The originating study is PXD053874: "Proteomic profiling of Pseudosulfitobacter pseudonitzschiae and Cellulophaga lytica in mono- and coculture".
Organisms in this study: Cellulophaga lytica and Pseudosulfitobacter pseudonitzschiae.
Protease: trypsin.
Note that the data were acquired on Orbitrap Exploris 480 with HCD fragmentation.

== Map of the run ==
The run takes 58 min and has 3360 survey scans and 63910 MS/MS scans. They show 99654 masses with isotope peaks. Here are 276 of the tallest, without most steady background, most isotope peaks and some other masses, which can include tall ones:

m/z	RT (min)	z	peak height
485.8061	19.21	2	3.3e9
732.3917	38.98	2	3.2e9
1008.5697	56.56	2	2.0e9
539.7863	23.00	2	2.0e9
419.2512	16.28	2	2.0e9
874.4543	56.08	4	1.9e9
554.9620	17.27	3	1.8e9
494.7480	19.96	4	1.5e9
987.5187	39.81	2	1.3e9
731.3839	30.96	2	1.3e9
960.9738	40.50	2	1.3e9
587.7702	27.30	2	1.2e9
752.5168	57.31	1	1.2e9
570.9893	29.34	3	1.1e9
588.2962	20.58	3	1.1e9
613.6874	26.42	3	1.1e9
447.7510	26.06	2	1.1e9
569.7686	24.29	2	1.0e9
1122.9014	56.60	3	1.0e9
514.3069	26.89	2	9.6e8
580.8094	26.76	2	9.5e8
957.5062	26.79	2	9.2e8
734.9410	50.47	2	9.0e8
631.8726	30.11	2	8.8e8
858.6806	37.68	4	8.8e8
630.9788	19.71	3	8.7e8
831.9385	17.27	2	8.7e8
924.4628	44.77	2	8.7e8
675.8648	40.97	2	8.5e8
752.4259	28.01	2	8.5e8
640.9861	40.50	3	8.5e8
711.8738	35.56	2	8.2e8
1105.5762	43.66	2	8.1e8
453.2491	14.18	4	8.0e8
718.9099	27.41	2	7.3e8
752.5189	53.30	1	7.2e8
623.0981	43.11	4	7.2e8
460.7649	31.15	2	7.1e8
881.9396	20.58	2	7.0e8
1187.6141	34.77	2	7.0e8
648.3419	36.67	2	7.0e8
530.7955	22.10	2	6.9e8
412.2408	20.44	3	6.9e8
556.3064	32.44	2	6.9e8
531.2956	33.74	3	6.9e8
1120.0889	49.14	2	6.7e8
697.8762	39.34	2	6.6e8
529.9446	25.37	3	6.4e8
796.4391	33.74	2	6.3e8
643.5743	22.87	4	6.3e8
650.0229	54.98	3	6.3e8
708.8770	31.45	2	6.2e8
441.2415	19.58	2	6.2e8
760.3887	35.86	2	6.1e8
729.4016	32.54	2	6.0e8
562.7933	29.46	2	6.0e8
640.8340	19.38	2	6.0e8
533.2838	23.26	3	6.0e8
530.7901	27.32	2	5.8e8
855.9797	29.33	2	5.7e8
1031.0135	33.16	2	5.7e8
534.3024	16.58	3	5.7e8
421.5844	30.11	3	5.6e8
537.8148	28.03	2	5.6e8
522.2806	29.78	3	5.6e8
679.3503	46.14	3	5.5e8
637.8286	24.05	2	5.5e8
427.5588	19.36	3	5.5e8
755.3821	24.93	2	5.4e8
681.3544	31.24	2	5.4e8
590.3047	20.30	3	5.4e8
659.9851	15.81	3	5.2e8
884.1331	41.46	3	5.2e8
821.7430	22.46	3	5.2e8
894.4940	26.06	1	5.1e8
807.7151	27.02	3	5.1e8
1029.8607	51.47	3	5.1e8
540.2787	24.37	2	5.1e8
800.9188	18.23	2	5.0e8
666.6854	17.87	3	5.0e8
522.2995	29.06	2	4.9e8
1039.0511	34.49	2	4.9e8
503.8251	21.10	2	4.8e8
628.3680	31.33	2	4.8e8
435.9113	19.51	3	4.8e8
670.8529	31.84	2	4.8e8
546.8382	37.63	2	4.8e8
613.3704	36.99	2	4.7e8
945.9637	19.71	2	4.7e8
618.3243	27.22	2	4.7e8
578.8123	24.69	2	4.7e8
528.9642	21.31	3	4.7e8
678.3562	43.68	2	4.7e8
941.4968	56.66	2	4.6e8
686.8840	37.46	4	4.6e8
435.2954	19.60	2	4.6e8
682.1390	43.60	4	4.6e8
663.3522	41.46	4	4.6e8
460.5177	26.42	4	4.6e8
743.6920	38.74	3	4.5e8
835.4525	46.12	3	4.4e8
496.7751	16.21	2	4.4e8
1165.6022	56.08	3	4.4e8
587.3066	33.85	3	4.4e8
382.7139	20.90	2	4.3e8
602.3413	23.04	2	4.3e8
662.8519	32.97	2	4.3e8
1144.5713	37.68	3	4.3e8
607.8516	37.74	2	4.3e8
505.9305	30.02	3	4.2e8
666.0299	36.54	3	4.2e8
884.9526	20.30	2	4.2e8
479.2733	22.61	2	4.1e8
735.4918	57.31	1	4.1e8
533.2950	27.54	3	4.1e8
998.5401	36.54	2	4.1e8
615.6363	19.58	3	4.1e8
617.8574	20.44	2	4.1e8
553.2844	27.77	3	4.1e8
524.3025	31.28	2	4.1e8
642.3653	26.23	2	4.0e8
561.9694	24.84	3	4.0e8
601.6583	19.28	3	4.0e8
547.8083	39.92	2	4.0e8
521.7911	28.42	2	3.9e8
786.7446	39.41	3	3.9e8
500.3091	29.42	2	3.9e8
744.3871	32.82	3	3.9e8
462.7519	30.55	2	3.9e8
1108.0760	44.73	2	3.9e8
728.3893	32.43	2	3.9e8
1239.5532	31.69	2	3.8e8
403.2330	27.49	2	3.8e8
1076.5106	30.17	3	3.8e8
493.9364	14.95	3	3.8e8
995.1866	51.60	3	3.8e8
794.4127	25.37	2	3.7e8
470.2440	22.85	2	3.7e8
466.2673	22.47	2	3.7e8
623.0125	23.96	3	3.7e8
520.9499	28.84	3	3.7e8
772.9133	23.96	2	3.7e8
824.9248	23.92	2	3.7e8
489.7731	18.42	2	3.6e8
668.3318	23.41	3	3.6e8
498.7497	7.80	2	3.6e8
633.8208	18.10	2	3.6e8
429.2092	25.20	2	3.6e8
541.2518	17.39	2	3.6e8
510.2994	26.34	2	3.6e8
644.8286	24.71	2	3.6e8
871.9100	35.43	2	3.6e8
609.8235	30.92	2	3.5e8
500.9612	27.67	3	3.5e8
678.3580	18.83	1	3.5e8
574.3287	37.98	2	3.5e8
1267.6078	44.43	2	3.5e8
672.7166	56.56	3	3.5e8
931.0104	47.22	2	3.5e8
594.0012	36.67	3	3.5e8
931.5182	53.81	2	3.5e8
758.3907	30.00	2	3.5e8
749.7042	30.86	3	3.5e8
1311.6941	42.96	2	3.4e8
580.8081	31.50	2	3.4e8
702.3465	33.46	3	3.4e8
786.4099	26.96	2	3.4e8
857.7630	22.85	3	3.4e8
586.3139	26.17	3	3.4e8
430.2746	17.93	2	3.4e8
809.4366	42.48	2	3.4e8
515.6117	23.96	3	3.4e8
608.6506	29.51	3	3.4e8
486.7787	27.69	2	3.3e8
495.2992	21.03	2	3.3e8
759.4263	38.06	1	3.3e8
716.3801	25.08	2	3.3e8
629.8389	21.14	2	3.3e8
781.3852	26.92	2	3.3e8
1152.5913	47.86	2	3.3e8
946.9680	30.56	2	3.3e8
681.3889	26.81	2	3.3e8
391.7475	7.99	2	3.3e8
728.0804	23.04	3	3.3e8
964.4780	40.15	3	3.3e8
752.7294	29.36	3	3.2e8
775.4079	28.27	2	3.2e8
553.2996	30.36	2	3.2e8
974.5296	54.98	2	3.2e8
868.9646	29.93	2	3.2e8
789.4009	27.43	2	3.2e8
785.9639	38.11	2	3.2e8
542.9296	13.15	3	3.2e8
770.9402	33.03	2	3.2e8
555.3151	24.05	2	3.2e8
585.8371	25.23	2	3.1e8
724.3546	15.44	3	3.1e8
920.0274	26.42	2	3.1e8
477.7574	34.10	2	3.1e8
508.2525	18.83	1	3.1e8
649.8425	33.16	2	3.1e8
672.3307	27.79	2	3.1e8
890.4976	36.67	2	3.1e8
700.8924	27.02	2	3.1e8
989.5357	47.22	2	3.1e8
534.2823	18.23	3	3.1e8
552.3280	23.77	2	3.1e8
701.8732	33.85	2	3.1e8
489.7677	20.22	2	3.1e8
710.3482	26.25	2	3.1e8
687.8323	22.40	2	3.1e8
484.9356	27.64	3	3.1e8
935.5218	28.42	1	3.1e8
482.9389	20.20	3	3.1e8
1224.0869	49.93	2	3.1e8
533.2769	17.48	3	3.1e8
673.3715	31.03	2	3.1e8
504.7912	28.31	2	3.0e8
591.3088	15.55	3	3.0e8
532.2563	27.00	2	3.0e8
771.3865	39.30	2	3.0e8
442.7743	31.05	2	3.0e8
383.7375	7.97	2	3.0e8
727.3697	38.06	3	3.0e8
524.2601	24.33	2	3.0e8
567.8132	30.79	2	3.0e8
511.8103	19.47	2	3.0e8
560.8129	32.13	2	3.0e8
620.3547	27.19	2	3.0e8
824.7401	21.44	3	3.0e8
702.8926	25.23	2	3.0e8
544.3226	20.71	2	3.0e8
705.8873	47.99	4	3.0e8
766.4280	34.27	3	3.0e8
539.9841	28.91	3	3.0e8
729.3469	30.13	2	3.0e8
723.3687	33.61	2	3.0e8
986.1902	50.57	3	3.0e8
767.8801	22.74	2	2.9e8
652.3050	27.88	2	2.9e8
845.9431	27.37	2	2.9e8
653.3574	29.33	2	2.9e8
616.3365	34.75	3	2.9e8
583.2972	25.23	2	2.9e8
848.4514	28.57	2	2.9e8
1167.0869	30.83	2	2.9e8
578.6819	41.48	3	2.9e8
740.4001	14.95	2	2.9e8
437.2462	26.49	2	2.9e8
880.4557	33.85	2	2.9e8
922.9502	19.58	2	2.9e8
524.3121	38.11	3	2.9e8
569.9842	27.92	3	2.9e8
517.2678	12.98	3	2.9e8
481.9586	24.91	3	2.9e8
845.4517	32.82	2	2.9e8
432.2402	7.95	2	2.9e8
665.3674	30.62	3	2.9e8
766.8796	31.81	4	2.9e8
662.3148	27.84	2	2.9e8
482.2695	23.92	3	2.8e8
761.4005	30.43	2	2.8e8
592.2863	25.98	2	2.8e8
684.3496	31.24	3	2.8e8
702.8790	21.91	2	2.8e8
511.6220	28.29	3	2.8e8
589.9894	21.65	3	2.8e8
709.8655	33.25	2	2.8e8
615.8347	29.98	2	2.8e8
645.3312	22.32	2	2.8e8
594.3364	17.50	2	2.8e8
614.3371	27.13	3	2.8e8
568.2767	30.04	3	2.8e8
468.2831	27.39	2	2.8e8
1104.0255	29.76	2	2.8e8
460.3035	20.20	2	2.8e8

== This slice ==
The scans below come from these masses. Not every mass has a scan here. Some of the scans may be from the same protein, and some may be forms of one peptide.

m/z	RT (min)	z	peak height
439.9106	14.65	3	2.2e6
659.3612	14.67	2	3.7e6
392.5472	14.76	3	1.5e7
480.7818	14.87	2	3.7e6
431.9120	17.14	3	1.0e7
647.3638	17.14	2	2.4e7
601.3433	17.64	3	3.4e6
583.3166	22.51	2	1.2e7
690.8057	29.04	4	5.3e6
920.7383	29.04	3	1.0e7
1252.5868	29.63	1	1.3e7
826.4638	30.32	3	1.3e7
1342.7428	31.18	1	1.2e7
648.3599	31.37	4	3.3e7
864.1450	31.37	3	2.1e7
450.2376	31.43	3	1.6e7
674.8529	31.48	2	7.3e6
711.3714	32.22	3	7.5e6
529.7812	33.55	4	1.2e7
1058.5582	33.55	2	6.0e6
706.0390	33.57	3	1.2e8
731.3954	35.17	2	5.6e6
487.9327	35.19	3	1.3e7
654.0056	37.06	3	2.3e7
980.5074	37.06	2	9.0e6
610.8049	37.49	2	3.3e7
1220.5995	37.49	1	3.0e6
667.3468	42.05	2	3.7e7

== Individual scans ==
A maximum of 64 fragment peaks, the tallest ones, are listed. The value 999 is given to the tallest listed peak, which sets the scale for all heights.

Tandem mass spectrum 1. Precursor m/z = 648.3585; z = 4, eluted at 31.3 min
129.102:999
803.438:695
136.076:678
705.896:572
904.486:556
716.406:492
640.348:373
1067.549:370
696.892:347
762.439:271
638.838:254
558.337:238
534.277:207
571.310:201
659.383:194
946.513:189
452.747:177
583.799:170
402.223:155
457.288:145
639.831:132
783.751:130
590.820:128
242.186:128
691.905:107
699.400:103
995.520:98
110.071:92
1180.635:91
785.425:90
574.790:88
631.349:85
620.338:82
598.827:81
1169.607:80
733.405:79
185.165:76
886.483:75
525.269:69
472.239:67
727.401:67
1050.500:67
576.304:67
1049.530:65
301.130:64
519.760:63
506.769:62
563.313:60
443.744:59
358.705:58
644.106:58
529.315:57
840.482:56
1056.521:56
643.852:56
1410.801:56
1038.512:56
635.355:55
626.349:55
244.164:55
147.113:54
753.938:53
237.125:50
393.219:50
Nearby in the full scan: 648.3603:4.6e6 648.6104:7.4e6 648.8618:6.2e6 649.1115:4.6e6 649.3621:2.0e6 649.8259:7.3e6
Ion assignments: 129.102 = y1-H2O | 136.076 = imm Y | 147.113 = y1 | 242.186 = b2 | 244.164 = y2 | 358.705 = y7(2+) | 393.219 = y8-H2O(2+) | 402.223 = y8(2+) | 443.744 = y9-H2O(2+) | 452.747 = y9(2+) | 457.288 = y4 | 472.239 = b4 | 506.769 = b9(2+) | 525.269 = y10-H2O(2+) | 534.277 = y10(2+) | 558.337 = y5 | 563.313 = b10(2+) | 571.310 = b5 | 590.820 = y11(2+) | 598.827 = b11(2+) | 631.349 = y18(3+) | 640.348 = b12-H2O(2+) | 643.852 = p-H2O(4+) | 644.106 = p-NH3(4+) | 659.383 = y6 | 696.892 = b13-H2O(2+) | 699.400 = b6 | 705.896 = b13(2+) | 716.406 = y7 | 733.405 = y14(2+) | 762.439 = b14(2+) | 783.751 = y22(3+) | 785.425 = y8-H2O | 803.438 = y8 | 886.483 = y9-H2O | 904.486 = y9 | 946.513 = y18(2+) | 1049.530 = y10-H2O | 1067.549 = y10 | 1180.635 = y11
Sequences that fit:
1) LKDDVKPTDLATLIYTSGTTGRPK [0.99]

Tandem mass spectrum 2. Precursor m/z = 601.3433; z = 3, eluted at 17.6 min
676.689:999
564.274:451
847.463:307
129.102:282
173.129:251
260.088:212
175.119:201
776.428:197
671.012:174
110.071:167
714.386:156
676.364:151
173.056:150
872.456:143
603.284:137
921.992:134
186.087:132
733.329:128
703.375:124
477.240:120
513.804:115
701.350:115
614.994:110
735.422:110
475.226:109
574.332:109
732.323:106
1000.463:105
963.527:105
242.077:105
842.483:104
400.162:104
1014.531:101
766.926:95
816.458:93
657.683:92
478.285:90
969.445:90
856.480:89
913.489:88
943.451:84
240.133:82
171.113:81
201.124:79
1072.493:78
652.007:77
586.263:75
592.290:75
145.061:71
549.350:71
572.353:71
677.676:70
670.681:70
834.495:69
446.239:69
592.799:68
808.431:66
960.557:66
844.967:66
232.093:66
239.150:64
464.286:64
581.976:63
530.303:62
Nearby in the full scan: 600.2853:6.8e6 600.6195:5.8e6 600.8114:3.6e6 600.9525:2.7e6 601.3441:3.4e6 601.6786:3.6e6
Ion assignments: 171.113 = b2 | 175.119 = y1 | 477.240 = y4 | 478.285 = b9(2+) | 513.804 = b10(2+) | 564.274 = y5 | 714.386 = b7 | 766.926 = y14(2+) | 776.428 = y7 | 816.458 = y15(2+) | 842.483 = b8 | 844.967 = y16(2+) | 847.463 = y8 | 960.557 = y9
Sequences that fit:
1) LGVSKNDKIAVISSTNR [0.99]
Probable co-eluting peptide: DFHPKVEDVEQNADR (3+, m/z 600.29): 400.162 = b3 | 475.226 = y4 | 603.284 = y5 | 732.323 = y6

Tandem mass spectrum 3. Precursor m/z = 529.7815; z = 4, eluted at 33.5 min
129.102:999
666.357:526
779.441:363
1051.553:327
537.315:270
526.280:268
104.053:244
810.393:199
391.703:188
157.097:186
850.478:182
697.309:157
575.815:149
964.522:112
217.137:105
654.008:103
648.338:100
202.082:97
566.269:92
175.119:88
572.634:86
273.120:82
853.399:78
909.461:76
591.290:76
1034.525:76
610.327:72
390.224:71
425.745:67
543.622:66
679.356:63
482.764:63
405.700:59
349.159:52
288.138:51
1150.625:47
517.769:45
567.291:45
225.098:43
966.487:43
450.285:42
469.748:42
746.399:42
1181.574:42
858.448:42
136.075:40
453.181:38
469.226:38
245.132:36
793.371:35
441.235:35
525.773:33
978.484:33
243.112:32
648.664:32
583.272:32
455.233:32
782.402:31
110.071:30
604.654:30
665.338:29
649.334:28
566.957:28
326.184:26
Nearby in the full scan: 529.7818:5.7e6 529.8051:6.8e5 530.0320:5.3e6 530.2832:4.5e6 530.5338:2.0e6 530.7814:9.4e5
Ion assignments: 104.053 = imm M | 110.071 = imm H | 129.102 = a2 | 157.097 = b2 | 175.119 = y1 | 202.082 = int SN | 217.137 = int ML-CO | 225.098 = int SH | 245.132 = int ML | 273.120 = int SNA | 288.138 = b3 | 390.224 = y6(2+) | 425.745 = y7(2+) | 450.285 = y3 | 453.181 = int SHNN | 469.226 = int MLSH | 482.764 = y8(2+) | 517.769 = y9-NH3(2+) | 526.280 = y9(2+) | 537.315 = y4 | 543.622 = y14(3+) | 572.634 = y15(3+) | 575.815 = y10(2+) | 610.327 = y16(3+) | 649.334 = y5-NH3 | 654.008 = y17(3+) | 666.357 = y5 | 746.399 = y13(2+) | 779.441 = y6 | 850.478 = y7 | 853.399 = b8 | 858.448 = y15(2+) | 964.522 = y8 | 966.487 = b9 | 1034.525 = y9-NH3 | 1051.553 = y9 | 1150.625 = y10
Sequences that fit:
1) GVMLSHNNLVSNALESFKR [0.99]

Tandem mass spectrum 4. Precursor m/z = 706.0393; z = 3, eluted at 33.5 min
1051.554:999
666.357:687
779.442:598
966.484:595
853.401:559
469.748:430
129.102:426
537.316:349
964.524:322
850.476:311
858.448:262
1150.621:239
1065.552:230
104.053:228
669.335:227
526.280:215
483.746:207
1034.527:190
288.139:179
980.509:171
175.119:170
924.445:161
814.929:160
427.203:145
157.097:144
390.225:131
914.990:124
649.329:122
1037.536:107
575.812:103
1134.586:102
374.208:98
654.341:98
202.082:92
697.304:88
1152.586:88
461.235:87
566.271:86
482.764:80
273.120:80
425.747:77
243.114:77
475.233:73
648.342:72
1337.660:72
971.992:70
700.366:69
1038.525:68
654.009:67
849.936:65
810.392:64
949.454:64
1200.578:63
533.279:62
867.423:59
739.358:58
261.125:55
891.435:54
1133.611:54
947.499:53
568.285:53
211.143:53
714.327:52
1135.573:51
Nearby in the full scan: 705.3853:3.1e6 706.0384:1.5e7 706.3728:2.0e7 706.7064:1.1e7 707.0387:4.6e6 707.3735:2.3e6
Same neutral mass as scan 3, in a different charge state and at about the same time. Shared peaks include scan 3's y8, y8(2+), y9, y9(2+), y10, y10(2+), y15(2+) and y17(3+).
Ion assignments: 104.053 = imm M | 129.102 = a2 | 157.097 = b2 | 175.119 = y1 | 202.082 = int SN | 273.120 = int SNA | 288.139 = b3 | 390.225 = y6(2+) | 425.747 = y7(2+) | 427.203 = b8(2+) | 475.233 = b9-NH3(2+) | 482.764 = y8(2+) | 483.746 = b9(2+) | 526.280 = y9(2+) | 533.279 = b10(2+) | 537.316 = y4 | 568.285 = b11-NH3(2+) | 575.812 = y10(2+) | 648.342 = y5-H2O | 649.329 = y5-NH3 | 654.009 = y17(3+) | 654.341 = y17(3+)+i | 666.357 = y5 | 669.335 = b13(2+) | 700.366 = p-NH3(3+) | 739.358 = b7 | 779.442 = y6 | 814.929 = y14(2+) | 849.936 = y15-NH3(2+) | 850.476 = y7 | 853.401 = b8 | 858.448 = y15(2+) | 914.990 = y16(2+) | 947.499 = y8-NH3 | 949.454 = b9-NH3 | 964.524 = y8 | 966.484 = b9 | 971.992 = y17-NH3(2+) | 980.509 = y17(2+) | 1034.527 = y9-NH3 | 1051.554 = y9 | 1065.552 = b10 | 1150.621 = y10 | 1152.586 = b11 | 1337.660 = b13
Sequences that fit:
1) GVMLSHNNLVSNALESFKR [0.99]

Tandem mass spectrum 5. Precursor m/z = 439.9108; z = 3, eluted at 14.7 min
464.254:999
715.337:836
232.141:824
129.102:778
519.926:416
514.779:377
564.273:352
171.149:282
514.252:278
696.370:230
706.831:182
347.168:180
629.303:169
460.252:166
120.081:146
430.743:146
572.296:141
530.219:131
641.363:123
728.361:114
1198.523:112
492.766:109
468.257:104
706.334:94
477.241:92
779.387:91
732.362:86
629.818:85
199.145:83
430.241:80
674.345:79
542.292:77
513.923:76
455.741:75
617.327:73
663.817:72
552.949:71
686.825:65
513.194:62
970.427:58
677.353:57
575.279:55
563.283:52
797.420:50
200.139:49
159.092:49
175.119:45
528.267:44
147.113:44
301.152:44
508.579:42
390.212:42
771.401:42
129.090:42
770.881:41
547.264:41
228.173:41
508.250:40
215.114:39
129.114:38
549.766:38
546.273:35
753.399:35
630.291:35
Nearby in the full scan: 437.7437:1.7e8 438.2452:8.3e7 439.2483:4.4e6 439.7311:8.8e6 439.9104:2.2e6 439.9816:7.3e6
Relative to scan 2, this peptide measures about 484.30 Da lighter. Shared peaks include that scan's y1, y4 and y5.
Ion assignments: 129.114 = imm R | 175.119 = y1 | 390.212 = y3 | 477.241 = y4 | 542.292 = b5 | 546.273 = y5-H2O | 564.273 = y5 | 572.296 = b11(2+) | 641.363 = b6 | 677.353 = y6
Sequences that fit:
1) NDKIAVISSTNR [0.90]
Probable co-eluting peptide: VVKGDNDTPRVDIDGR (4+, m/z 439.73): 199.145 = b2 | 232.141 = y2 | 347.168 = y3 | 460.252 = y4 | 575.279 = y5 | 674.345 = y6 | 728.361 = b7

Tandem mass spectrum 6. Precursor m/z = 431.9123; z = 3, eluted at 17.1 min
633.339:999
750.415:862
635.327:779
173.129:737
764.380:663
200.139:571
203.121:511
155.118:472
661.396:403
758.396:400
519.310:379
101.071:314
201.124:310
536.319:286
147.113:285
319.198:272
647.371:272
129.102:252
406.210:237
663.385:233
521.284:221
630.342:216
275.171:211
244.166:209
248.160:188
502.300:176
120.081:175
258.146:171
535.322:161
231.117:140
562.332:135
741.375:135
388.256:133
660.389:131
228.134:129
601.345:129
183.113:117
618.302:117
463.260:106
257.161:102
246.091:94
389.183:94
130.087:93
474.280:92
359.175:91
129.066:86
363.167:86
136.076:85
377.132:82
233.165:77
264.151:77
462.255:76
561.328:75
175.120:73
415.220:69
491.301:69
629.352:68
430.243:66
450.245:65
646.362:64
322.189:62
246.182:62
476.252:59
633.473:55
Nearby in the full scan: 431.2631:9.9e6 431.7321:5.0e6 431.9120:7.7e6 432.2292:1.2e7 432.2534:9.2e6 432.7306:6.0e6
Ion assignments: 101.071 = imm Q | 129.102 = y1-H2O | 130.087 = y1-NH3 | 136.076 = imm Y | 147.113 = y1 | 248.160 = y2 | 319.198 = y3 | 389.183 = b3-NH3 | 406.210 = b3 | 519.310 = y5 | 630.342 = y6-NH3 | 647.371 = y6
Sequences that fit:
1) KYNLQQSLATK [0.99]
Probable co-eluting peptide: ISQFIQK (2+, m/z 432.25): 201.124 = b2 | 275.171 = y2 | 388.256 = y3 | 476.252 = b4 | 535.322 = y4 | 663.385 = y5 | 750.415 = y6

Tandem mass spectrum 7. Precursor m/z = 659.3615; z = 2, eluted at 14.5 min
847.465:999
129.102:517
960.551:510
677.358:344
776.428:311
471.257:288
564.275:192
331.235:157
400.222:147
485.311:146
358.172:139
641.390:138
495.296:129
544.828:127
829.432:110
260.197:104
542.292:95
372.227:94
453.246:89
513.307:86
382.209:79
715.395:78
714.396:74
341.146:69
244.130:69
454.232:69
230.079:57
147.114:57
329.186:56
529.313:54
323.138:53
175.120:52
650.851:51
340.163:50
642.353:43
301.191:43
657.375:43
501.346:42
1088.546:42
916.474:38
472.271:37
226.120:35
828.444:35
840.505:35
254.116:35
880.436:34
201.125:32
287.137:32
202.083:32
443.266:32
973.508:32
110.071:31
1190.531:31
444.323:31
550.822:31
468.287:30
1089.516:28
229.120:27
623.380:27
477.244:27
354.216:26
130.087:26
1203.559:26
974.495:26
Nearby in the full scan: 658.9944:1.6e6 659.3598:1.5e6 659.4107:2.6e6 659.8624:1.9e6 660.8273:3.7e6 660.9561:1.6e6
Same neutral mass as scan 5, in a different charge state and at about the same time. The peaks in common include that scan's b5, y1, y4, y5 and y6.
Ion assignments: 175.120 = y1 | 201.125 = int IS | 202.083 = a2 | 230.079 = b2 | 244.130 = int DK | 340.163 = b3-H2O | 341.146 = b3-NH3 | 358.172 = b3 | 453.246 = b4-H2O | 454.232 = b4-NH3 | 471.257 = b4 | 472.271 = y9-NH3(2+) | 477.244 = y4 | 542.292 = b5 | 544.828 = y10(2+) | 564.275 = y5 | 650.851 = p-NH3(2+) | 677.358 = y6 | 776.428 = y7 | 847.465 = y8 | 960.551 = y9
Sequences that fit:
1) NDKIAVISSTNR [0.99]

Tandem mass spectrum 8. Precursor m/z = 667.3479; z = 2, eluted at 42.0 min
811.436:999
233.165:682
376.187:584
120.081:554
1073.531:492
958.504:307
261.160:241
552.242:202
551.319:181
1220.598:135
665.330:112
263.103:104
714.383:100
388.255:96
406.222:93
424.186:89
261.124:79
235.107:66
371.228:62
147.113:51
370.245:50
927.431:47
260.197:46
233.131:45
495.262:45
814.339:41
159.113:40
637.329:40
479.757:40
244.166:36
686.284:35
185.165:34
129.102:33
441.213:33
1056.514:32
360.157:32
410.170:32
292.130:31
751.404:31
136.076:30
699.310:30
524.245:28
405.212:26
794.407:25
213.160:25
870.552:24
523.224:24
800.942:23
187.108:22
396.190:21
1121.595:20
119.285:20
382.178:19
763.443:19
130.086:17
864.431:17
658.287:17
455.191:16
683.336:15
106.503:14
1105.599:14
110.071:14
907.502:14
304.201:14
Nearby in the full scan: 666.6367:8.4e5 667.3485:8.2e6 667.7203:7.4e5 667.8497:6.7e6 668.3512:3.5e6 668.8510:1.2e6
Ion assignments: 120.081 = imm F | 129.102 = y1-H2O | 130.086 = y1-NH3 | 136.076 = imm Y | 147.113 = y1 | 233.131 = int PY-CO | 233.165 = a2 | 235.107 = int FD-CO | 260.197 = y2 | 261.124 = int PY | 261.160 = b2 | 263.103 = int FD | 292.130 = int YQ | 360.157 = int DFP | 370.245 = y3-H2O | 371.228 = y3-NH3 | 376.187 = b3 | 388.255 = y3 | 405.212 = int YQL | 406.222 = y6(2+) | 410.170 = int FDF | 424.186 = int PYY | 455.191 = int YYQ | 479.757 = y7(2+) | 551.319 = y4 | 552.242 = int PYYQ | 665.330 = int PYYQL | 714.383 = y5 | 794.407 = y6-NH3 | 811.436 = y6 | 958.504 = y7 | 1056.514 = y8-NH3 | 1073.531 = y8 | 1220.598 = y9
Sequences that fit:
1) LFDFPYYQLK [0.99]

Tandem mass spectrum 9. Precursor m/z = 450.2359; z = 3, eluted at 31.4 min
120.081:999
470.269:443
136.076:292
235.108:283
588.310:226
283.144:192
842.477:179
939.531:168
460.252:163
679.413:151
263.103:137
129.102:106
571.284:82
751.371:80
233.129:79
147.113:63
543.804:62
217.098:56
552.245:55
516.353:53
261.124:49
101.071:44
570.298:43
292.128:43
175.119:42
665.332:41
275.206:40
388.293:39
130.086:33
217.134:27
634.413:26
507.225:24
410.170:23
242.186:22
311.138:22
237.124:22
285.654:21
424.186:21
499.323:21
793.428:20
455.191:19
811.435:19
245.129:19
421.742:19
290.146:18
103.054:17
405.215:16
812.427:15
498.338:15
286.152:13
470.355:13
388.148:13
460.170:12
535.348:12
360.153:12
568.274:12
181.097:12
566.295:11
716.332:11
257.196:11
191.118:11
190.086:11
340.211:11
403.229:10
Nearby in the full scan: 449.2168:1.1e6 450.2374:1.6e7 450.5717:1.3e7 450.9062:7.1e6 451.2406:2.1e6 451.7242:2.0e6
Ion assignments: 101.071 = imm Q | 120.081 = imm F | 129.102 = y1-H2O | 130.086 = y1-NH3 | 136.076 = imm Y | 147.113 = y1 | 217.134 = int FP-CO | 233.129 = int PY-CO | 235.108 = a2 | 242.186 = int LK | 245.129 = int FP | 257.196 = y2-H2O | 261.124 = int PY | 263.103 = b2 | 275.206 = y2 | 292.128 = int YQ | 340.211 = y5(2+) | 360.153 = int DFP | 388.293 = y3 | 405.215 = int YQL | 410.170 = b3 | 421.742 = y6(2+) | 424.186 = int PYY | 455.191 = int YYQ | 470.269 = y7(2+) | 498.338 = y4-H2O | 499.323 = y4-NH3 | 507.225 = b4 | 516.353 = y4 | 543.804 = y8(2+) | 552.245 = int PYYQ | 568.274 = int YYQL | 665.332 = int PYYQL | 679.413 = y5 | 793.428 = int PYYQLK | 842.477 = y6 | 939.531 = y7
Sequences that fit:
1) FDFPYYQLKK [0.99]

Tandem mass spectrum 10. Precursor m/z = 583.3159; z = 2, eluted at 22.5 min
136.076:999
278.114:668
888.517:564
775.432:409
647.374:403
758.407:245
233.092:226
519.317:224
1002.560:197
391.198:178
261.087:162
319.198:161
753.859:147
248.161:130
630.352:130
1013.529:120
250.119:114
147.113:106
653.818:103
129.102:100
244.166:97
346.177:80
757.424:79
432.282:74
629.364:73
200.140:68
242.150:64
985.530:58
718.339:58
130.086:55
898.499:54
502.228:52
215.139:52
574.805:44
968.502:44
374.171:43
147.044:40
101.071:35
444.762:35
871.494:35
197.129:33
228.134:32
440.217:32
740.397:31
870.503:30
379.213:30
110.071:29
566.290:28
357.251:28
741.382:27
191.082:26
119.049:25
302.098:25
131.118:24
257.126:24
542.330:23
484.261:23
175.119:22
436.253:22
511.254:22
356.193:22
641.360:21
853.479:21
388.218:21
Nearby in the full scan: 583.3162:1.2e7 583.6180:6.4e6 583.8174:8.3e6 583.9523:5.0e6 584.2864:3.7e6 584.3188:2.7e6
Relative to scan 6, this peptide measures about 128.10 Da lighter. The peaks in common include scan 6's y1, y2, y3, y5 and y6. Shifted by that mass: that scan's b3 to 278.114 (b2 here).
Ion assignments: 101.071 = imm Q | 129.102 = y1-H2O | 130.086 = y1-NH3 | 136.076 = imm Y | 147.113 = y1 | 200.140 = int NL-CO | 228.134 = int NL | 242.150 = int LQ | 248.161 = y2 | 250.119 = a2 | 257.126 = int QQ | 261.087 = b2-NH3 | 278.114 = b2 | 319.198 = y3 | 356.193 = int NLQ | 374.171 = b3-NH3 | 379.213 = y7-H2O(2+) | 388.218 = y7(2+) | 391.198 = b3 | 432.282 = y4 | 436.253 = y8-NH3(2+) | 444.762 = y8(2+) | 502.228 = b4-NH3 | 519.317 = y5 | 574.805 = p-NH3(2+) | 629.364 = y6-H2O | 630.352 = y6-NH3 | 647.374 = y6 | 757.424 = y7-H2O | 758.407 = y7-NH3 | 775.432 = y7 | 870.503 = y8-H2O | 871.494 = y8-NH3 | 888.517 = y8 | 985.530 = y9-NH3 | 1002.560 = y9
Sequences that fit:
1) YNLQQSLATK [0.99]

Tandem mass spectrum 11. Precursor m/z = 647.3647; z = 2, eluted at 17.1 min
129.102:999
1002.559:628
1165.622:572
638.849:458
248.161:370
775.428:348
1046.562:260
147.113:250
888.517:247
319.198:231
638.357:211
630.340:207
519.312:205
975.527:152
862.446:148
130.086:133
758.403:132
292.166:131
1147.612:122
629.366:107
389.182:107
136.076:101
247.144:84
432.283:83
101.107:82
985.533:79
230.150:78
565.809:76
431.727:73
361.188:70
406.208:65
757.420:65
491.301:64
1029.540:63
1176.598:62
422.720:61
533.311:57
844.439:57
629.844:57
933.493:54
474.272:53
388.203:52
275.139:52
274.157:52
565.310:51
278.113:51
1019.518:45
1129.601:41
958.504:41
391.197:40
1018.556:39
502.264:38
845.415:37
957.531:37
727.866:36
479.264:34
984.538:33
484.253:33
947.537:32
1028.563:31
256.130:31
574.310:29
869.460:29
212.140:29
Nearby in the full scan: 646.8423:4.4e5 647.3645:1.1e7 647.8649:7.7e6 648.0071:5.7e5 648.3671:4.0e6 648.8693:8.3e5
The same neutral mass as scan 6, in a different charge state and at about the same time. Recurring here: that scan's b3, y1, y2, y3 and y5.
Ion assignments: 101.107 = a1 | 129.102 = y1-H2O | 130.086 = y1-NH3 | 136.076 = imm Y | 147.113 = y1 | 230.150 = y2-H2O | 248.161 = y2 | 274.157 = b2-H2O | 275.139 = b2-NH3 | 278.113 = int YN | 292.166 = b2 | 319.198 = y3 | 389.182 = b3-NH3 | 391.197 = int YNL | 406.208 = b3 | 422.720 = b7-H2O(2+) | 431.727 = b7(2+) | 432.283 = y4 | 479.264 = b8-H2O(2+) | 484.253 = int NLQQ | 502.264 = b4-NH3 | 519.312 = y5 | 565.310 = b10-H2O(2+) | 574.310 = b10(2+) | 629.366 = y6-H2O | 638.357 = p-H2O(2+) | 638.849 = p-NH3(2+) | 757.420 = y7-H2O | 758.403 = y7-NH3 | 775.428 = y7 | 844.439 = b7-H2O | 845.415 = b7-NH3 | 862.446 = b7 | 888.517 = y8 | 947.537 = a8 | 958.504 = b8-NH3 | 975.527 = b8 | 985.533 = y9-NH3 | 1002.559 = y9 | 1028.563 = b9-H2O | 1029.540 = b9-NH3 | 1046.562 = b9 | 1129.601 = b10-H2O | 1147.612 = b10 | 1165.622 = y10
Sequences that fit:
1) KYNLQQSLATK [0.99]

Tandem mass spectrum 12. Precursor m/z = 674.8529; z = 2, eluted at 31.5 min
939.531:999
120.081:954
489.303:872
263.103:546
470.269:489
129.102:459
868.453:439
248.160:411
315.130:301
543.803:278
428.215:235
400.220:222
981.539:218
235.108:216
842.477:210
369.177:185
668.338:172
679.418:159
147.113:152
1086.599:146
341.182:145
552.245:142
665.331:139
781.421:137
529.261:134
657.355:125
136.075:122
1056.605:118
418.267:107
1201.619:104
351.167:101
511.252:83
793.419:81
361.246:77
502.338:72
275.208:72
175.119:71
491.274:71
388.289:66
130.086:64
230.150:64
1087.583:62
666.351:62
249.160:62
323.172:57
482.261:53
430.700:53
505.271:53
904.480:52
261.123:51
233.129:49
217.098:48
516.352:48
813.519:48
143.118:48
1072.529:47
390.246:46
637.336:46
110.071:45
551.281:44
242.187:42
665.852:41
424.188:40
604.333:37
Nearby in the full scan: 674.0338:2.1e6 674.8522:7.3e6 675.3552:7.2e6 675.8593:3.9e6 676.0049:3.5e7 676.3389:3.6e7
The same neutral mass as scan 9, at another charge and at about the same time. The peaks in common include that scan's y2, y3, y4, y5, y6, y7, y7(2+) and y8(2+).
Ion assignments: 120.081 = imm F | 129.102 = y1-H2O | 130.086 = y1-NH3 | 136.075 = imm Y | 147.113 = y1 | 233.129 = int PY-CO | 235.108 = a2 | 242.187 = int LK | 261.123 = int PY | 263.103 = b2 | 275.208 = y2 | 388.289 = y3 | 424.188 = int PYY | 470.269 = y7(2+) | 516.352 = y4 | 543.803 = y8(2+) | 552.245 = int PYYQ | 665.331 = int PYYQL | 679.418 = y5 | 793.419 = int PYYQLK | 842.477 = y6 | 939.531 = y7 | 1086.599 = y8 | 1201.619 = y9
Sequences that fit:
1) FDFPYYQLKK [0.99]

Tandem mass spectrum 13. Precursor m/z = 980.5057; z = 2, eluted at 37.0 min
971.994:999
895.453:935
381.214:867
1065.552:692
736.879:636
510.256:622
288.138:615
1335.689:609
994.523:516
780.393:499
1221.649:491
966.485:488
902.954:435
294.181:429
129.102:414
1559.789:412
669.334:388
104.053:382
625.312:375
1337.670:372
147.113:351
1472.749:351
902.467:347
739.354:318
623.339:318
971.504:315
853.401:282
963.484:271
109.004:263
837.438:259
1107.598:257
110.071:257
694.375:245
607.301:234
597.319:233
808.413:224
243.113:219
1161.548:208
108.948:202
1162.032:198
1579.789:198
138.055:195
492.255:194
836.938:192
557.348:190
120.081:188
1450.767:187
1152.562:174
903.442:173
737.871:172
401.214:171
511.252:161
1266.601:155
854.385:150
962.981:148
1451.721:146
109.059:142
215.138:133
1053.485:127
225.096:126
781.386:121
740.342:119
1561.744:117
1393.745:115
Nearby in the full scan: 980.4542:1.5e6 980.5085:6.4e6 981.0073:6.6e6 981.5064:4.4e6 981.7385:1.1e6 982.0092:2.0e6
Compared with scan 4, the neutral mass is about 156.10 Da lighter. Shared peaks include scan 4's b3, b7, b8, b9, b10, b13 and b13(2+). Moved by the same mass: that scan's y4 to 381.214 (y3 here), y5 to 510.256 (y4 here), y6 to 623.339 (y5 here), y7 to 694.375 (y6 here), y8 to 808.413 (y7 here).
Ion assignments: 104.053 = imm M | 110.071 = imm H | 120.081 = imm F | 129.102 = a2 | 147.113 = y1 | 225.096 = int SH | 288.138 = b3 | 294.181 = y2 | 381.214 = y3 | 510.256 = y4 | 597.319 = a6 | 607.301 = b6-H2O | 623.339 = y5 | 625.312 = b6 | 669.334 = b13(2+) | 694.375 = y6 | 736.879 = y13(2+) | 739.354 = b7 | 780.393 = y14(2+) | 781.386 = b15-H2O(2+) | 808.413 = y7 | 836.938 = y15(2+) | 837.438 = y15(2+)+i | 853.401 = b8 | 895.453 = y8 | 902.467 = y16(2+) | 966.485 = b9 | 971.504 = p-H2O(2+) | 971.994 = p-NH3(2+) | 994.523 = y9 | 1065.552 = b10 | 1107.598 = y10 | 1221.649 = y11 | 1335.689 = y12 | 1337.670 = b13 | 1472.749 = y13 | 1559.789 = y14 | 1579.789 = b15
Sequences that fit:
1) GVMLSHNNLVSNALESFK [0.99]

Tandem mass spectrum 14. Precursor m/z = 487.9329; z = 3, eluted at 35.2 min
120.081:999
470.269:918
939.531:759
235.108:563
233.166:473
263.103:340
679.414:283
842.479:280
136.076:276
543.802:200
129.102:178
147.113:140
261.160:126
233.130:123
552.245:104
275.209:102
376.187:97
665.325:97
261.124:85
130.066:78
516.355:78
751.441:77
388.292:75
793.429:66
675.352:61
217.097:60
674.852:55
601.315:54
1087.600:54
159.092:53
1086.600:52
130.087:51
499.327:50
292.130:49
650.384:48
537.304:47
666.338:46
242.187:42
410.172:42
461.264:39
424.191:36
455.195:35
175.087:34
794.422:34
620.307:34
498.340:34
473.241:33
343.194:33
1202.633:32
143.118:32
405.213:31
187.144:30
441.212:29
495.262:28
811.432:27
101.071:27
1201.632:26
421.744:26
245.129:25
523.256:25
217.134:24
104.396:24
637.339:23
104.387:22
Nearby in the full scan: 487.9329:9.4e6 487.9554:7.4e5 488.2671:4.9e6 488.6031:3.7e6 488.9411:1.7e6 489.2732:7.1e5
Compared with scan 12, the neutral mass is about 113.09 Da heavier. The peaks in common include that scan's y4, y5, y6, y7, y7(2+), y8, y8(2+) and y9. Shifted by that mass: scan 12's b2 to 376.187 (b3 here).
Ion assignments: 101.071 = imm Q | 120.081 = imm F | 129.102 = y1-H2O | 130.087 = y1-NH3 | 136.076 = imm Y | 147.113 = y1 | 217.134 = int FP-CO | 233.130 = int PY-CO | 233.166 = a2 | 235.108 = int FD-CO | 242.187 = int LK | 245.129 = int FP | 261.124 = int PY | 261.160 = b2 | 263.103 = int FD | 275.209 = y2 | 292.130 = int YQ | 376.187 = b3 | 388.292 = y3 | 405.213 = int YQL | 410.172 = int FDF | 421.744 = y6(2+) | 455.195 = int YYQ | 470.269 = y7(2+) | 495.262 = a4 | 498.340 = y4-H2O | 499.327 = y4-NH3 | 516.355 = y4 | 523.256 = b4 | 543.802 = y8(2+) | 552.245 = int PYYQ | 601.315 = y9(2+) | 620.307 = b5 | 666.338 = y10-NH3(2+) | 674.852 = y10(2+) | 675.352 = y10(2+)+i | 679.414 = y5 | 793.429 = int PYYQLK | 842.479 = y6 | 939.531 = y7 | 1086.600 = y8 | 1087.600 = y8+i | 1201.632 = y9 | 1202.633 = y9+i
Sequences that fit:
1) LFDFPYYQLKK [0.99]

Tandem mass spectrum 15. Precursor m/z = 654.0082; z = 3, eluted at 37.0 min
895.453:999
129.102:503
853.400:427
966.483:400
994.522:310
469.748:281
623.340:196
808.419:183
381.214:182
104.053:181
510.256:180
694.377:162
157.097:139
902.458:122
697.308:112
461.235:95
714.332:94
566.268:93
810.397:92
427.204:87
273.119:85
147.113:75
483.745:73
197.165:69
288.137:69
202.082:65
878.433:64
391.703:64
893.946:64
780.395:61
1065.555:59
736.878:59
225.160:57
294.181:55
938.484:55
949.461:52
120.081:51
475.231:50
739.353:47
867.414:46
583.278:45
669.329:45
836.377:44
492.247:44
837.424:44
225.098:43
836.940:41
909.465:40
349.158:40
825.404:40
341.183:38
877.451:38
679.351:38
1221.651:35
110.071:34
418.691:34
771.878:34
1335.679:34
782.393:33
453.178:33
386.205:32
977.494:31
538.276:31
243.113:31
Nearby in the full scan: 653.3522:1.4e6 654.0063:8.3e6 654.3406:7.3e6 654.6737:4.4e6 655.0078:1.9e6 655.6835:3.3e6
Same neutral mass as scan 13, at another charge and at about the same time. The peaks in common include scan 13's y8, y9, y11, y12, y13(2+), y14(2+), y15(2+) and y16(2+).
Ion assignments: 104.053 = imm M | 110.071 = imm H | 120.081 = imm F | 129.102 = a2 | 147.113 = y1 | 157.097 = b2 | 202.082 = int SN | 225.098 = int SH | 273.119 = int SNA | 288.137 = b3 | 294.181 = y2 | 381.214 = y3 | 386.205 = int SNAL | 418.691 = b8-NH3(2+) | 427.204 = b8(2+) | 475.231 = b9-NH3(2+) | 483.745 = b9(2+) | 492.247 = y4-H2O | 510.256 = y4 | 623.340 = y5 | 669.329 = b13(2+) | 694.377 = y6 | 736.878 = y13(2+) | 739.353 = b7 | 771.878 = y14-NH3(2+) | 780.395 = y14(2+) | 808.419 = y7 | 825.404 = b16-NH3(2+) | 836.377 = b8-NH3 | 836.940 = y15(2+) | 853.400 = b8 | 878.433 = y8-NH3 | 893.946 = y16-NH3(2+) | 895.453 = y8 | 902.458 = y16(2+) | 938.484 = a9 | 949.461 = b9-NH3 | 966.483 = b9 | 977.494 = y9-NH3 | 994.522 = y9 | 1065.555 = b10 | 1221.651 = y11 | 1335.679 = y12
Sequences that fit:
1) GVMLSHNNLVSNALESFK [0.99]

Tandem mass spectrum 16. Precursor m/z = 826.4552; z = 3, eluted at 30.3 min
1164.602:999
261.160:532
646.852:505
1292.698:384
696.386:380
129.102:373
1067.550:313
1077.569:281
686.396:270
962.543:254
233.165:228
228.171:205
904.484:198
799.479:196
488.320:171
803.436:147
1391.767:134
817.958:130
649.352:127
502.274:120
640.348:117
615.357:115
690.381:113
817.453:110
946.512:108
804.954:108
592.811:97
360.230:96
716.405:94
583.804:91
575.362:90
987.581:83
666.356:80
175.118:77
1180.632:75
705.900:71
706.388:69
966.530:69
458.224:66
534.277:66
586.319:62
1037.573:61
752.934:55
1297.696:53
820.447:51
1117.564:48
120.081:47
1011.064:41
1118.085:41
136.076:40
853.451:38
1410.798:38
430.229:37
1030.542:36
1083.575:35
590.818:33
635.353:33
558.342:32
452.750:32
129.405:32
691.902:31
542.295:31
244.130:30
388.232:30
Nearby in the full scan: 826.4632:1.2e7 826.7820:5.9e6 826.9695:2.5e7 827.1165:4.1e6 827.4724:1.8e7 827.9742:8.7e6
Against scan 1, this peptide measures about 113.06 Da lighter. Recurring here: that scan's y8, y9, y9(2+), y10, y10(2+), y11, y11(2+) and y18(2+). Moved by the same mass, divided by the ion's charge: scan 1's b11(2+) to 542.295 (b10(2+) here), b13(2+) to 649.352 (b12(2+) here), b14(2+) to 705.900 (b13(2+) here).
Ion assignments: 129.102 = y1-H2O | 136.076 = imm Y | 244.130 = b2 | 430.229 = a4 | 452.750 = y9(2+) | 458.224 = b4 | 534.277 = y10(2+) | 542.295 = b10(2+) | 558.342 = y5 | 583.804 = b11-H2O(2+) | 586.319 = b5 | 590.818 = y11(2+) | 592.811 = b11(2+) | 640.348 = b12-H2O(2+) | 649.352 = b12(2+) | 666.356 = b6-NH3 | 705.900 = b13(2+) | 716.405 = y7 | 803.436 = y8 | 820.447 = p-H2O(3+) | 904.484 = y9 | 946.512 = y18(2+) | 1030.542 = b20-H2O(2+) | 1067.550 = y10 | 1083.575 = b10 | 1180.632 = y11 | 1297.696 = b12 | 1410.798 = b13
Sequences that fit:
1) KDDVKPTDLATLIYTSGTTGRPK [0.90]

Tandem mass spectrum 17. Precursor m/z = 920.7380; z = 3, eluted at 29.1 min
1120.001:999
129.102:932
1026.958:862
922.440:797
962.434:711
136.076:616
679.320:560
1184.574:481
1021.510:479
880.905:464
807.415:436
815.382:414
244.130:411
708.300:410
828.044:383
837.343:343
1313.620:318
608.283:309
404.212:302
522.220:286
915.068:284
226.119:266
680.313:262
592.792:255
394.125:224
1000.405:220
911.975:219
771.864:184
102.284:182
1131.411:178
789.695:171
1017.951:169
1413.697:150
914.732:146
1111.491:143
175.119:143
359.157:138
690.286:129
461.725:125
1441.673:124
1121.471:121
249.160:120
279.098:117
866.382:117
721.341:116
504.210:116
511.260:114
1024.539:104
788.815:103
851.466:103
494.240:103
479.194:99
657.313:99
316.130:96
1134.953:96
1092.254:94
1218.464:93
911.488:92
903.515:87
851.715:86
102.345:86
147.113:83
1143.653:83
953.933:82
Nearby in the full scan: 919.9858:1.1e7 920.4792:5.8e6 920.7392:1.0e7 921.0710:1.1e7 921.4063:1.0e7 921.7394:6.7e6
Ion assignments: 136.076 = imm Y | 175.119 = y1 | 244.130 = int DK | 279.098 = b2 | 316.130 = int WE | 359.157 = int DDK | 394.125 = b3 | 404.212 = y7(2+) | 461.725 = y8(2+) | 479.194 = int WEY | 494.240 = y4 | 504.210 = b4-H2O | 511.260 = y9(2+) | 522.220 = b4 | 592.792 = y10(2+) | 608.283 = y5 | 657.313 = y11(2+) | 679.320 = y6 | 690.286 = b5-H2O | 708.300 = b5 | 721.341 = y12(2+) | 771.864 = y13(2+) | 788.815 = b12(2+) | 789.695 = y19(3+) | 807.415 = y7 | 815.382 = y14(2+) | 828.044 = y20(3+) | 837.343 = b6 | 866.382 = y21(3+) | 880.905 = y15(2+) | 914.732 = p-H2O(3+) | 915.068 = p-NH3(3+) | 922.440 = y8 | 962.434 = y16(2+) | 1000.405 = b7 | 1017.951 = y17-H2O(2+) | 1021.510 = y9 | 1026.958 = y17(2+) | 1111.491 = y18-NH3(2+) | 1120.001 = y18(2+) | 1184.574 = y10 | 1313.620 = y11 | 1441.673 = y12
Sequences that fit:
1) YDDKWEYMSTQEYVDKANTMSR [0.99]

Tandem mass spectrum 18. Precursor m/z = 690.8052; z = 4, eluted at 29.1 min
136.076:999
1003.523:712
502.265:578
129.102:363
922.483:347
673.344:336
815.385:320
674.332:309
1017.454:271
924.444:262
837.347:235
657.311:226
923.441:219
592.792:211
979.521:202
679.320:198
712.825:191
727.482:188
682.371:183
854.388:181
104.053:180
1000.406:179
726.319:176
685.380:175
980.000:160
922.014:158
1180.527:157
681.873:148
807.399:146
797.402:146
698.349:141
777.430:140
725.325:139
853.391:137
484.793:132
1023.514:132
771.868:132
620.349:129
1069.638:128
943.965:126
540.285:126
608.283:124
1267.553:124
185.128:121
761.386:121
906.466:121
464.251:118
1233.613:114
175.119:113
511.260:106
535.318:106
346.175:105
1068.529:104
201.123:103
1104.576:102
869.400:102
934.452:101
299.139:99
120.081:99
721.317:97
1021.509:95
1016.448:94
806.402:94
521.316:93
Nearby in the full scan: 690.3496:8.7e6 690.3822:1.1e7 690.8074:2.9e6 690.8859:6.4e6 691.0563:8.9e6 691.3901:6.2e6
The same neutral mass as scan 17, in a different charge state and at about the same time. Recurring here: that scan's y5, y6, y9, y9(2+), y10(2+), y11(2+), y13(2+) and y14(2+).
Ion assignments: 104.053 = imm M | 136.076 = imm Y | 175.119 = y1 | 511.260 = y9(2+) | 592.792 = y10(2+) | 608.283 = y5 | 657.311 = y11(2+) | 679.320 = y6 | 712.825 = y12-NH3(2+) | 771.868 = y13(2+) | 815.385 = y14(2+) | 837.347 = b6 | 1000.406 = b7 | 1021.509 = y9
Sequences that fit:
1) YDDKWEYMSTQEYVDKANTMSR [0.99]

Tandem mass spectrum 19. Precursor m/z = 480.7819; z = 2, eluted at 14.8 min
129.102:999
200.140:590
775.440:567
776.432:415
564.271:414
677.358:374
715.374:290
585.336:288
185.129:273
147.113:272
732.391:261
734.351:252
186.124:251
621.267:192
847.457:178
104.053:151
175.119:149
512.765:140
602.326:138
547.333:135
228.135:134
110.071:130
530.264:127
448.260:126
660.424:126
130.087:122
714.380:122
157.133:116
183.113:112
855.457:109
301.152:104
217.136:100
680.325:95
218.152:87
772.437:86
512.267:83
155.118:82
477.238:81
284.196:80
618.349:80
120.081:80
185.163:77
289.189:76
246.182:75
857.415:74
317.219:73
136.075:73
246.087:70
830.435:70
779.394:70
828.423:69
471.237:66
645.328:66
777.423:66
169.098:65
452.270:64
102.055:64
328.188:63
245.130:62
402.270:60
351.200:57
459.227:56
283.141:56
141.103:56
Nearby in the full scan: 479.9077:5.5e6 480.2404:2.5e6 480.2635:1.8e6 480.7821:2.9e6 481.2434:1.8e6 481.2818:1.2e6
Compared with scan 7, this peptide measures about 357.16 Da lighter. Shared peaks include scan 7's y1, y4, y5, y6, y7 and y8. Moved by the same mass: scan 7's b5 to 185.129 (b2 here).
Ion assignments: 157.133 = a2 | 175.119 = y1 | 185.129 = b2 | 284.196 = b3 | 459.227 = y4-H2O | 477.238 = y4 | 564.271 = y5 | 677.358 = y6 | 776.432 = y7 | 830.435 = y8-NH3 | 847.457 = y8
Sequences that fit:
1) IAVISSTNR [0.90]

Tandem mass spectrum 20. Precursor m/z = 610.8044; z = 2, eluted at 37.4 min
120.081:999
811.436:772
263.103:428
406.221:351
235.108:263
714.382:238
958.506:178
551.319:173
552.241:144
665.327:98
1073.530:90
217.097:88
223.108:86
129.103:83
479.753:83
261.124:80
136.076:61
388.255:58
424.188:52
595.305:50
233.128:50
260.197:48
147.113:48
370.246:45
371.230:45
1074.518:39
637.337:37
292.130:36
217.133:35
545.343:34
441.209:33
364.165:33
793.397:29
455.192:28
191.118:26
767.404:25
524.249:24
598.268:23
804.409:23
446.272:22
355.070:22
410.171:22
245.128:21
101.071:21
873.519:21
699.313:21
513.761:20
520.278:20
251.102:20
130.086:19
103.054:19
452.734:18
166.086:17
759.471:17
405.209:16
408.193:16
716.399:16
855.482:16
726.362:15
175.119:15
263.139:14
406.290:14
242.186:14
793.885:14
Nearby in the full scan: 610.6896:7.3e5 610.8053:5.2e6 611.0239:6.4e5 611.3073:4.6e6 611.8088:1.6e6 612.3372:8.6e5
Compared with scan 8, this peptide measures about 113.09 Da lighter. Shared peaks include scan 8's y3, y4, y5, y6, y6(2+), y7, y7(2+) and y8. Moved by the same mass: that scan's b3 to 263.103 (b2 here).
Ion assignments: 101.071 = imm Q | 120.081 = imm F | 129.103 = y1-H2O | 130.086 = y1-NH3 | 136.076 = imm Y | 147.113 = y1 | 217.133 = int FP-CO | 233.128 = int PY-CO | 235.108 = a2 | 242.186 = y2-H2O | 245.128 = int FP | 260.197 = y2 | 261.124 = int PY | 263.103 = b2 | 292.130 = int YQ | 370.246 = y3-H2O | 371.230 = y3-NH3 | 388.255 = y3 | 406.221 = y6(2+) | 408.193 = int FPY | 410.171 = b3 | 424.188 = int PYY | 455.192 = int YYQ | 479.753 = y7(2+) | 551.319 = y4 | 665.327 = int PYYQL | 714.382 = y5 | 811.436 = y6 | 958.506 = y7 | 1073.530 = y8
Sequences that fit:
1) FDFPYYQLK [0.99]

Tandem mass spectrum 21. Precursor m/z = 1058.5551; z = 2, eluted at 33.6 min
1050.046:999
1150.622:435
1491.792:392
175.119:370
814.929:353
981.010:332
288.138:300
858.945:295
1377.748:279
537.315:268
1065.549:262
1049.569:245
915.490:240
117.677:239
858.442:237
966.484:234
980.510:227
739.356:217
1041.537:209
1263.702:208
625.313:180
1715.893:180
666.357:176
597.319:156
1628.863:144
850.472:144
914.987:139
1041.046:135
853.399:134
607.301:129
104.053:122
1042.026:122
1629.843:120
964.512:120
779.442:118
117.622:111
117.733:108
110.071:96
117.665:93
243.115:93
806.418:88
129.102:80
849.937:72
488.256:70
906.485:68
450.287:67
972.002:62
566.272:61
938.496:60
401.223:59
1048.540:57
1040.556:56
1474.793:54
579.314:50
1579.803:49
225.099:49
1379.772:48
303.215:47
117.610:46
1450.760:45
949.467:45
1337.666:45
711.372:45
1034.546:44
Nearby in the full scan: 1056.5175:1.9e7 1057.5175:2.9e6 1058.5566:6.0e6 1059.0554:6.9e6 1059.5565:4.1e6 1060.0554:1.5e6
The same neutral mass as scan 4, in a different charge state and at about the same time. The peaks in common include scan 4's y6, y7, y8, y10, y14(2+), y15(2+), y16(2+) and y17(2+).
Ion assignments: 104.053 = imm M | 110.071 = imm H | 129.102 = a2 | 175.119 = y1 | 225.099 = int SH | 288.138 = b3 | 303.215 = y2 | 401.223 = b4 | 450.287 = y3 | 488.256 = b5 | 537.315 = y4 | 597.319 = a6 | 607.301 = b6-H2O | 625.313 = b6 | 666.357 = y5 | 739.356 = b7 | 779.442 = y6 | 806.418 = y14-NH3(2+) | 814.929 = y14(2+) | 849.937 = y15-NH3(2+) | 850.472 = y7 | 853.399 = b8 | 858.442 = y15(2+) | 858.945 = y15(2+)+i | 914.987 = y16(2+) | 915.490 = y16(2+)+i | 949.467 = b9-NH3 | 964.512 = y8 | 966.484 = b9 | 972.002 = y17-NH3(2+) | 980.510 = y17(2+) | 981.010 = y17(2+)+i | 1050.046 = p-NH3(2+) | 1065.549 = b10 | 1150.622 = y10 | 1263.702 = y11 | 1337.666 = b13 | 1377.748 = y12 | 1450.760 = b14 | 1491.792 = y13 | 1579.803 = b15 | 1628.863 = y14 | 1715.893 = y15
Sequences that fit:
1) GVMLSHNNLVSNALESFKR [0.99]

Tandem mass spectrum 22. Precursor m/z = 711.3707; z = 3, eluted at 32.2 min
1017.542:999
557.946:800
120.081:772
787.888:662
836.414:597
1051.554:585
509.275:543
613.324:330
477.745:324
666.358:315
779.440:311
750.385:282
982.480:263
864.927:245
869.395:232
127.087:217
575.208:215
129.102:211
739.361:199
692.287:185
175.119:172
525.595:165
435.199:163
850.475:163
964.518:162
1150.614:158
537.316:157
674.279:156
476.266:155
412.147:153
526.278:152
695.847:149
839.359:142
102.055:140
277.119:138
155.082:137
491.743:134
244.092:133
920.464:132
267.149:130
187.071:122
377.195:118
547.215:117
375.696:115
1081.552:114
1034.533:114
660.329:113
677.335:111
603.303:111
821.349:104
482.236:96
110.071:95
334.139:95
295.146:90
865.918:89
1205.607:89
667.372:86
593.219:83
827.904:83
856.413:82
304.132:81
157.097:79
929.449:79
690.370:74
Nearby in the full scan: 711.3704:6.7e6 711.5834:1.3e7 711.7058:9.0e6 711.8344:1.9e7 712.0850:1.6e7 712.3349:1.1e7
Compared with scan 3, this peptide measures about 15.99 Da heavier. Shared peaks include scan 3's y4, y5, y6, y7, y8, y9, y9(2+) and y10. Shifted by that mass: that scan's b3 to 304.132, b8 to 869.395, b9 to 982.480.
Ion assignments: 102.055 = imm E | 110.071 = imm H | 120.081 = imm F | 129.102 = a2 | 157.097 = b2 | 175.119 = y1 | 304.132 = b3 | 435.199 = b8(2+) | 491.743 = b9(2+) | 526.278 = y9(2+) | 537.316 = y4 | 666.358 = y5 | 677.335 = b13(2+) | 779.440 = y6 | 850.475 = y7 | 869.395 = b8 | 964.518 = y8 | 982.480 = b9 | 1034.533 = y9-NH3 | 1051.554 = y9 | 1081.552 = b10 | 1150.614 = y10
Sequences that fit:
1) GVM(ox)LSHNNLVSNALESFKR [0.99]
Probable co-eluting peptide: EGGEGYVFFEGPPSANGMPGIHHVMAR (4+, m/z 711.58): 187.071 = b2 | 244.092 = b3 | 377.195 = y3 | 476.266 = y4 | 593.219 = b6 | 613.324 = y5 | 692.287 = b7 | 750.385 = y6 | 839.359 = b8 | 1017.542 = y9 | 1205.607 = y11

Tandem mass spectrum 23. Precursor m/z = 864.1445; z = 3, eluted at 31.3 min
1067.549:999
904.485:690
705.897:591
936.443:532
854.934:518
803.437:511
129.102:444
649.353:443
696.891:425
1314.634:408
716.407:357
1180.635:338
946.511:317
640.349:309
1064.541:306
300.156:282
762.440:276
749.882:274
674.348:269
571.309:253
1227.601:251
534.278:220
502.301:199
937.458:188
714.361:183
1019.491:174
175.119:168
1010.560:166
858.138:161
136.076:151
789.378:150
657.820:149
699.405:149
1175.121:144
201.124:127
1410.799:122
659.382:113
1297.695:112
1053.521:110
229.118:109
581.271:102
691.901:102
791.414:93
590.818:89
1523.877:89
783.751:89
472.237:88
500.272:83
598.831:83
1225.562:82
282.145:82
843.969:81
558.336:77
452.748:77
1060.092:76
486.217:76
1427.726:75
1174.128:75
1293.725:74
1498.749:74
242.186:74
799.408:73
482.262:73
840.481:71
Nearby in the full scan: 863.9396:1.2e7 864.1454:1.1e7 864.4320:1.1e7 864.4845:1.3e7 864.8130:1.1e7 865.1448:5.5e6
The same neutral mass as scan 1, at another charge and at about the same time. Recurring here: that scan's y9, y9(2+), y10, y10(2+), y11, y11(2+), y18(2+) and y22(3+).
Ion assignments: 129.102 = y1-H2O | 136.076 = imm Y | 201.124 = int DL-CO | 229.118 = int DL | 242.186 = b2 | 300.156 = int DLA | 452.748 = y9(2+) | 472.237 = b4 | 534.278 = y10(2+) | 558.336 = y5 | 571.309 = b5 | 590.818 = y11(2+) | 598.831 = b11(2+) | 640.349 = b12-H2O(2+) | 649.353 = b12(2+) | 659.382 = y6 | 696.891 = b13-H2O(2+) | 699.405 = b6 | 705.897 = b13(2+) | 716.407 = y7 | 762.440 = b14(2+) | 783.751 = y22(3+) | 803.437 = y8 | 843.969 = b15(2+) | 858.138 = p-H2O(3+) | 904.485 = y9 | 946.511 = y18(2+) | 1010.560 = y19(2+) | 1060.092 = y20(2+) | 1067.549 = y10 | 1174.128 = b22(2+) | 1175.121 = y22(2+) | 1180.635 = y11 | 1293.725 = y12 | 1297.695 = b12 | 1410.799 = b13 | 1523.877 = b14
Sequences that fit:
1) LKDDVKPTDLATLIYTSGTTGRPK [0.99]

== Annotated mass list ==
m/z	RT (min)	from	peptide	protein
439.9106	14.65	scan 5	NDKIAVISSTNR	Long-chain-fatty-acid--CoA ligase (F0RIM0)
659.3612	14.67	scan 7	NDKIAVISSTNR	Long-chain-fatty-acid--CoA ligase (F0RIM0)
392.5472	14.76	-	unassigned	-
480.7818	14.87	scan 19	IAVISSTNR	Long-chain-fatty-acid--CoA ligase (F0RIM0)
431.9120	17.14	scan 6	KYNLQQSLATK	Long-chain-fatty-acid--CoA ligase (F0RIM0)
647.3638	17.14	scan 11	KYNLQQSLATK	Long-chain-fatty-acid--CoA ligase (F0RIM0)
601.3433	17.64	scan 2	LGVSKNDKIAVISSTNR	Long-chain-fatty-acid--CoA ligase (F0RIM0)
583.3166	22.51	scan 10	YNLQQSLATK	Long-chain-fatty-acid--CoA ligase (F0RIM0)
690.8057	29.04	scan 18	YDDKWEYMSTQEYVDKANTMSR	Long-chain-fatty-acid--CoA ligase (F0RIM0)
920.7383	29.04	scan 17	YDDKWEYMSTQEYVDKANTMSR	Long-chain-fatty-acid--CoA ligase (F0RIM0)
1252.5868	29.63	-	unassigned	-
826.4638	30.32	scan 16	KDDVKPTDLATLIYTSGTTGRPK	Long-chain-fatty-acid--CoA ligase (F0RIM0)
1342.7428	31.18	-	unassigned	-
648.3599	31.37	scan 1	LKDDVKPTDLATLIYTSGTTGRPK	Long-chain-fatty-acid--CoA ligase (F0RIM0)
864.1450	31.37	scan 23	LKDDVKPTDLATLIYTSGTTGRPK	Long-chain-fatty-acid--CoA ligase (F0RIM0)
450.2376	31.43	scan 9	FDFPYYQLKK	Long-chain-fatty-acid--CoA ligase (F0RIM0)
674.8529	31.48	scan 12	FDFPYYQLKK	Long-chain-fatty-acid--CoA ligase (F0RIM0)
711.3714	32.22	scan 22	GVM(ox)LSHNNLVSNALESFKR	Long-chain-fatty-acid--CoA ligase (F0RIM0)
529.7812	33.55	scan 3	GVMLSHNNLVSNALESFKR	Long-chain-fatty-acid--CoA ligase (F0RIM0)
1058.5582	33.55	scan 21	GVMLSHNNLVSNALESFKR	Long-chain-fatty-acid--CoA ligase (F0RIM0)
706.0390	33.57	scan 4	GVMLSHNNLVSNALESFKR	Long-chain-fatty-acid--CoA ligase (F0RIM0)
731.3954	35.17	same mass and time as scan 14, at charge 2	LFDFPYYQLKK	Long-chain-fatty-acid--CoA ligase (F0RIM0)
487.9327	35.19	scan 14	LFDFPYYQLKK	Long-chain-fatty-acid--CoA ligase (F0RIM0)
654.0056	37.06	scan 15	GVMLSHNNLVSNALESFK	Long-chain-fatty-acid--CoA ligase (F0RIM0)
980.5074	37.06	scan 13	GVMLSHNNLVSNALESFK	Long-chain-fatty-acid--CoA ligase (F0RIM0)
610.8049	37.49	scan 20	FDFPYYQLK	Long-chain-fatty-acid--CoA ligase (F0RIM0)
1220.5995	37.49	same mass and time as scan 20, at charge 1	FDFPYYQLK	Long-chain-fatty-acid--CoA ligase (F0RIM0)
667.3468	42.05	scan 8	LFDFPYYQLK	Long-chain-fatty-acid--CoA ligase (F0RIM0)

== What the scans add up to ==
- Scans 1, 2, 3, 4, 5, 6, 7, 8, 9, 10, 11, 12, 13, 14, 15, 16, 17, 18, 19, 20, 21, 22 and 23: 14 peptides of Long-chain-fatty-acid--CoA ligase (Celly_2547, F0RIM0). These scans cover residues 7-49, 54-70 and 166-208 of its 589 residues.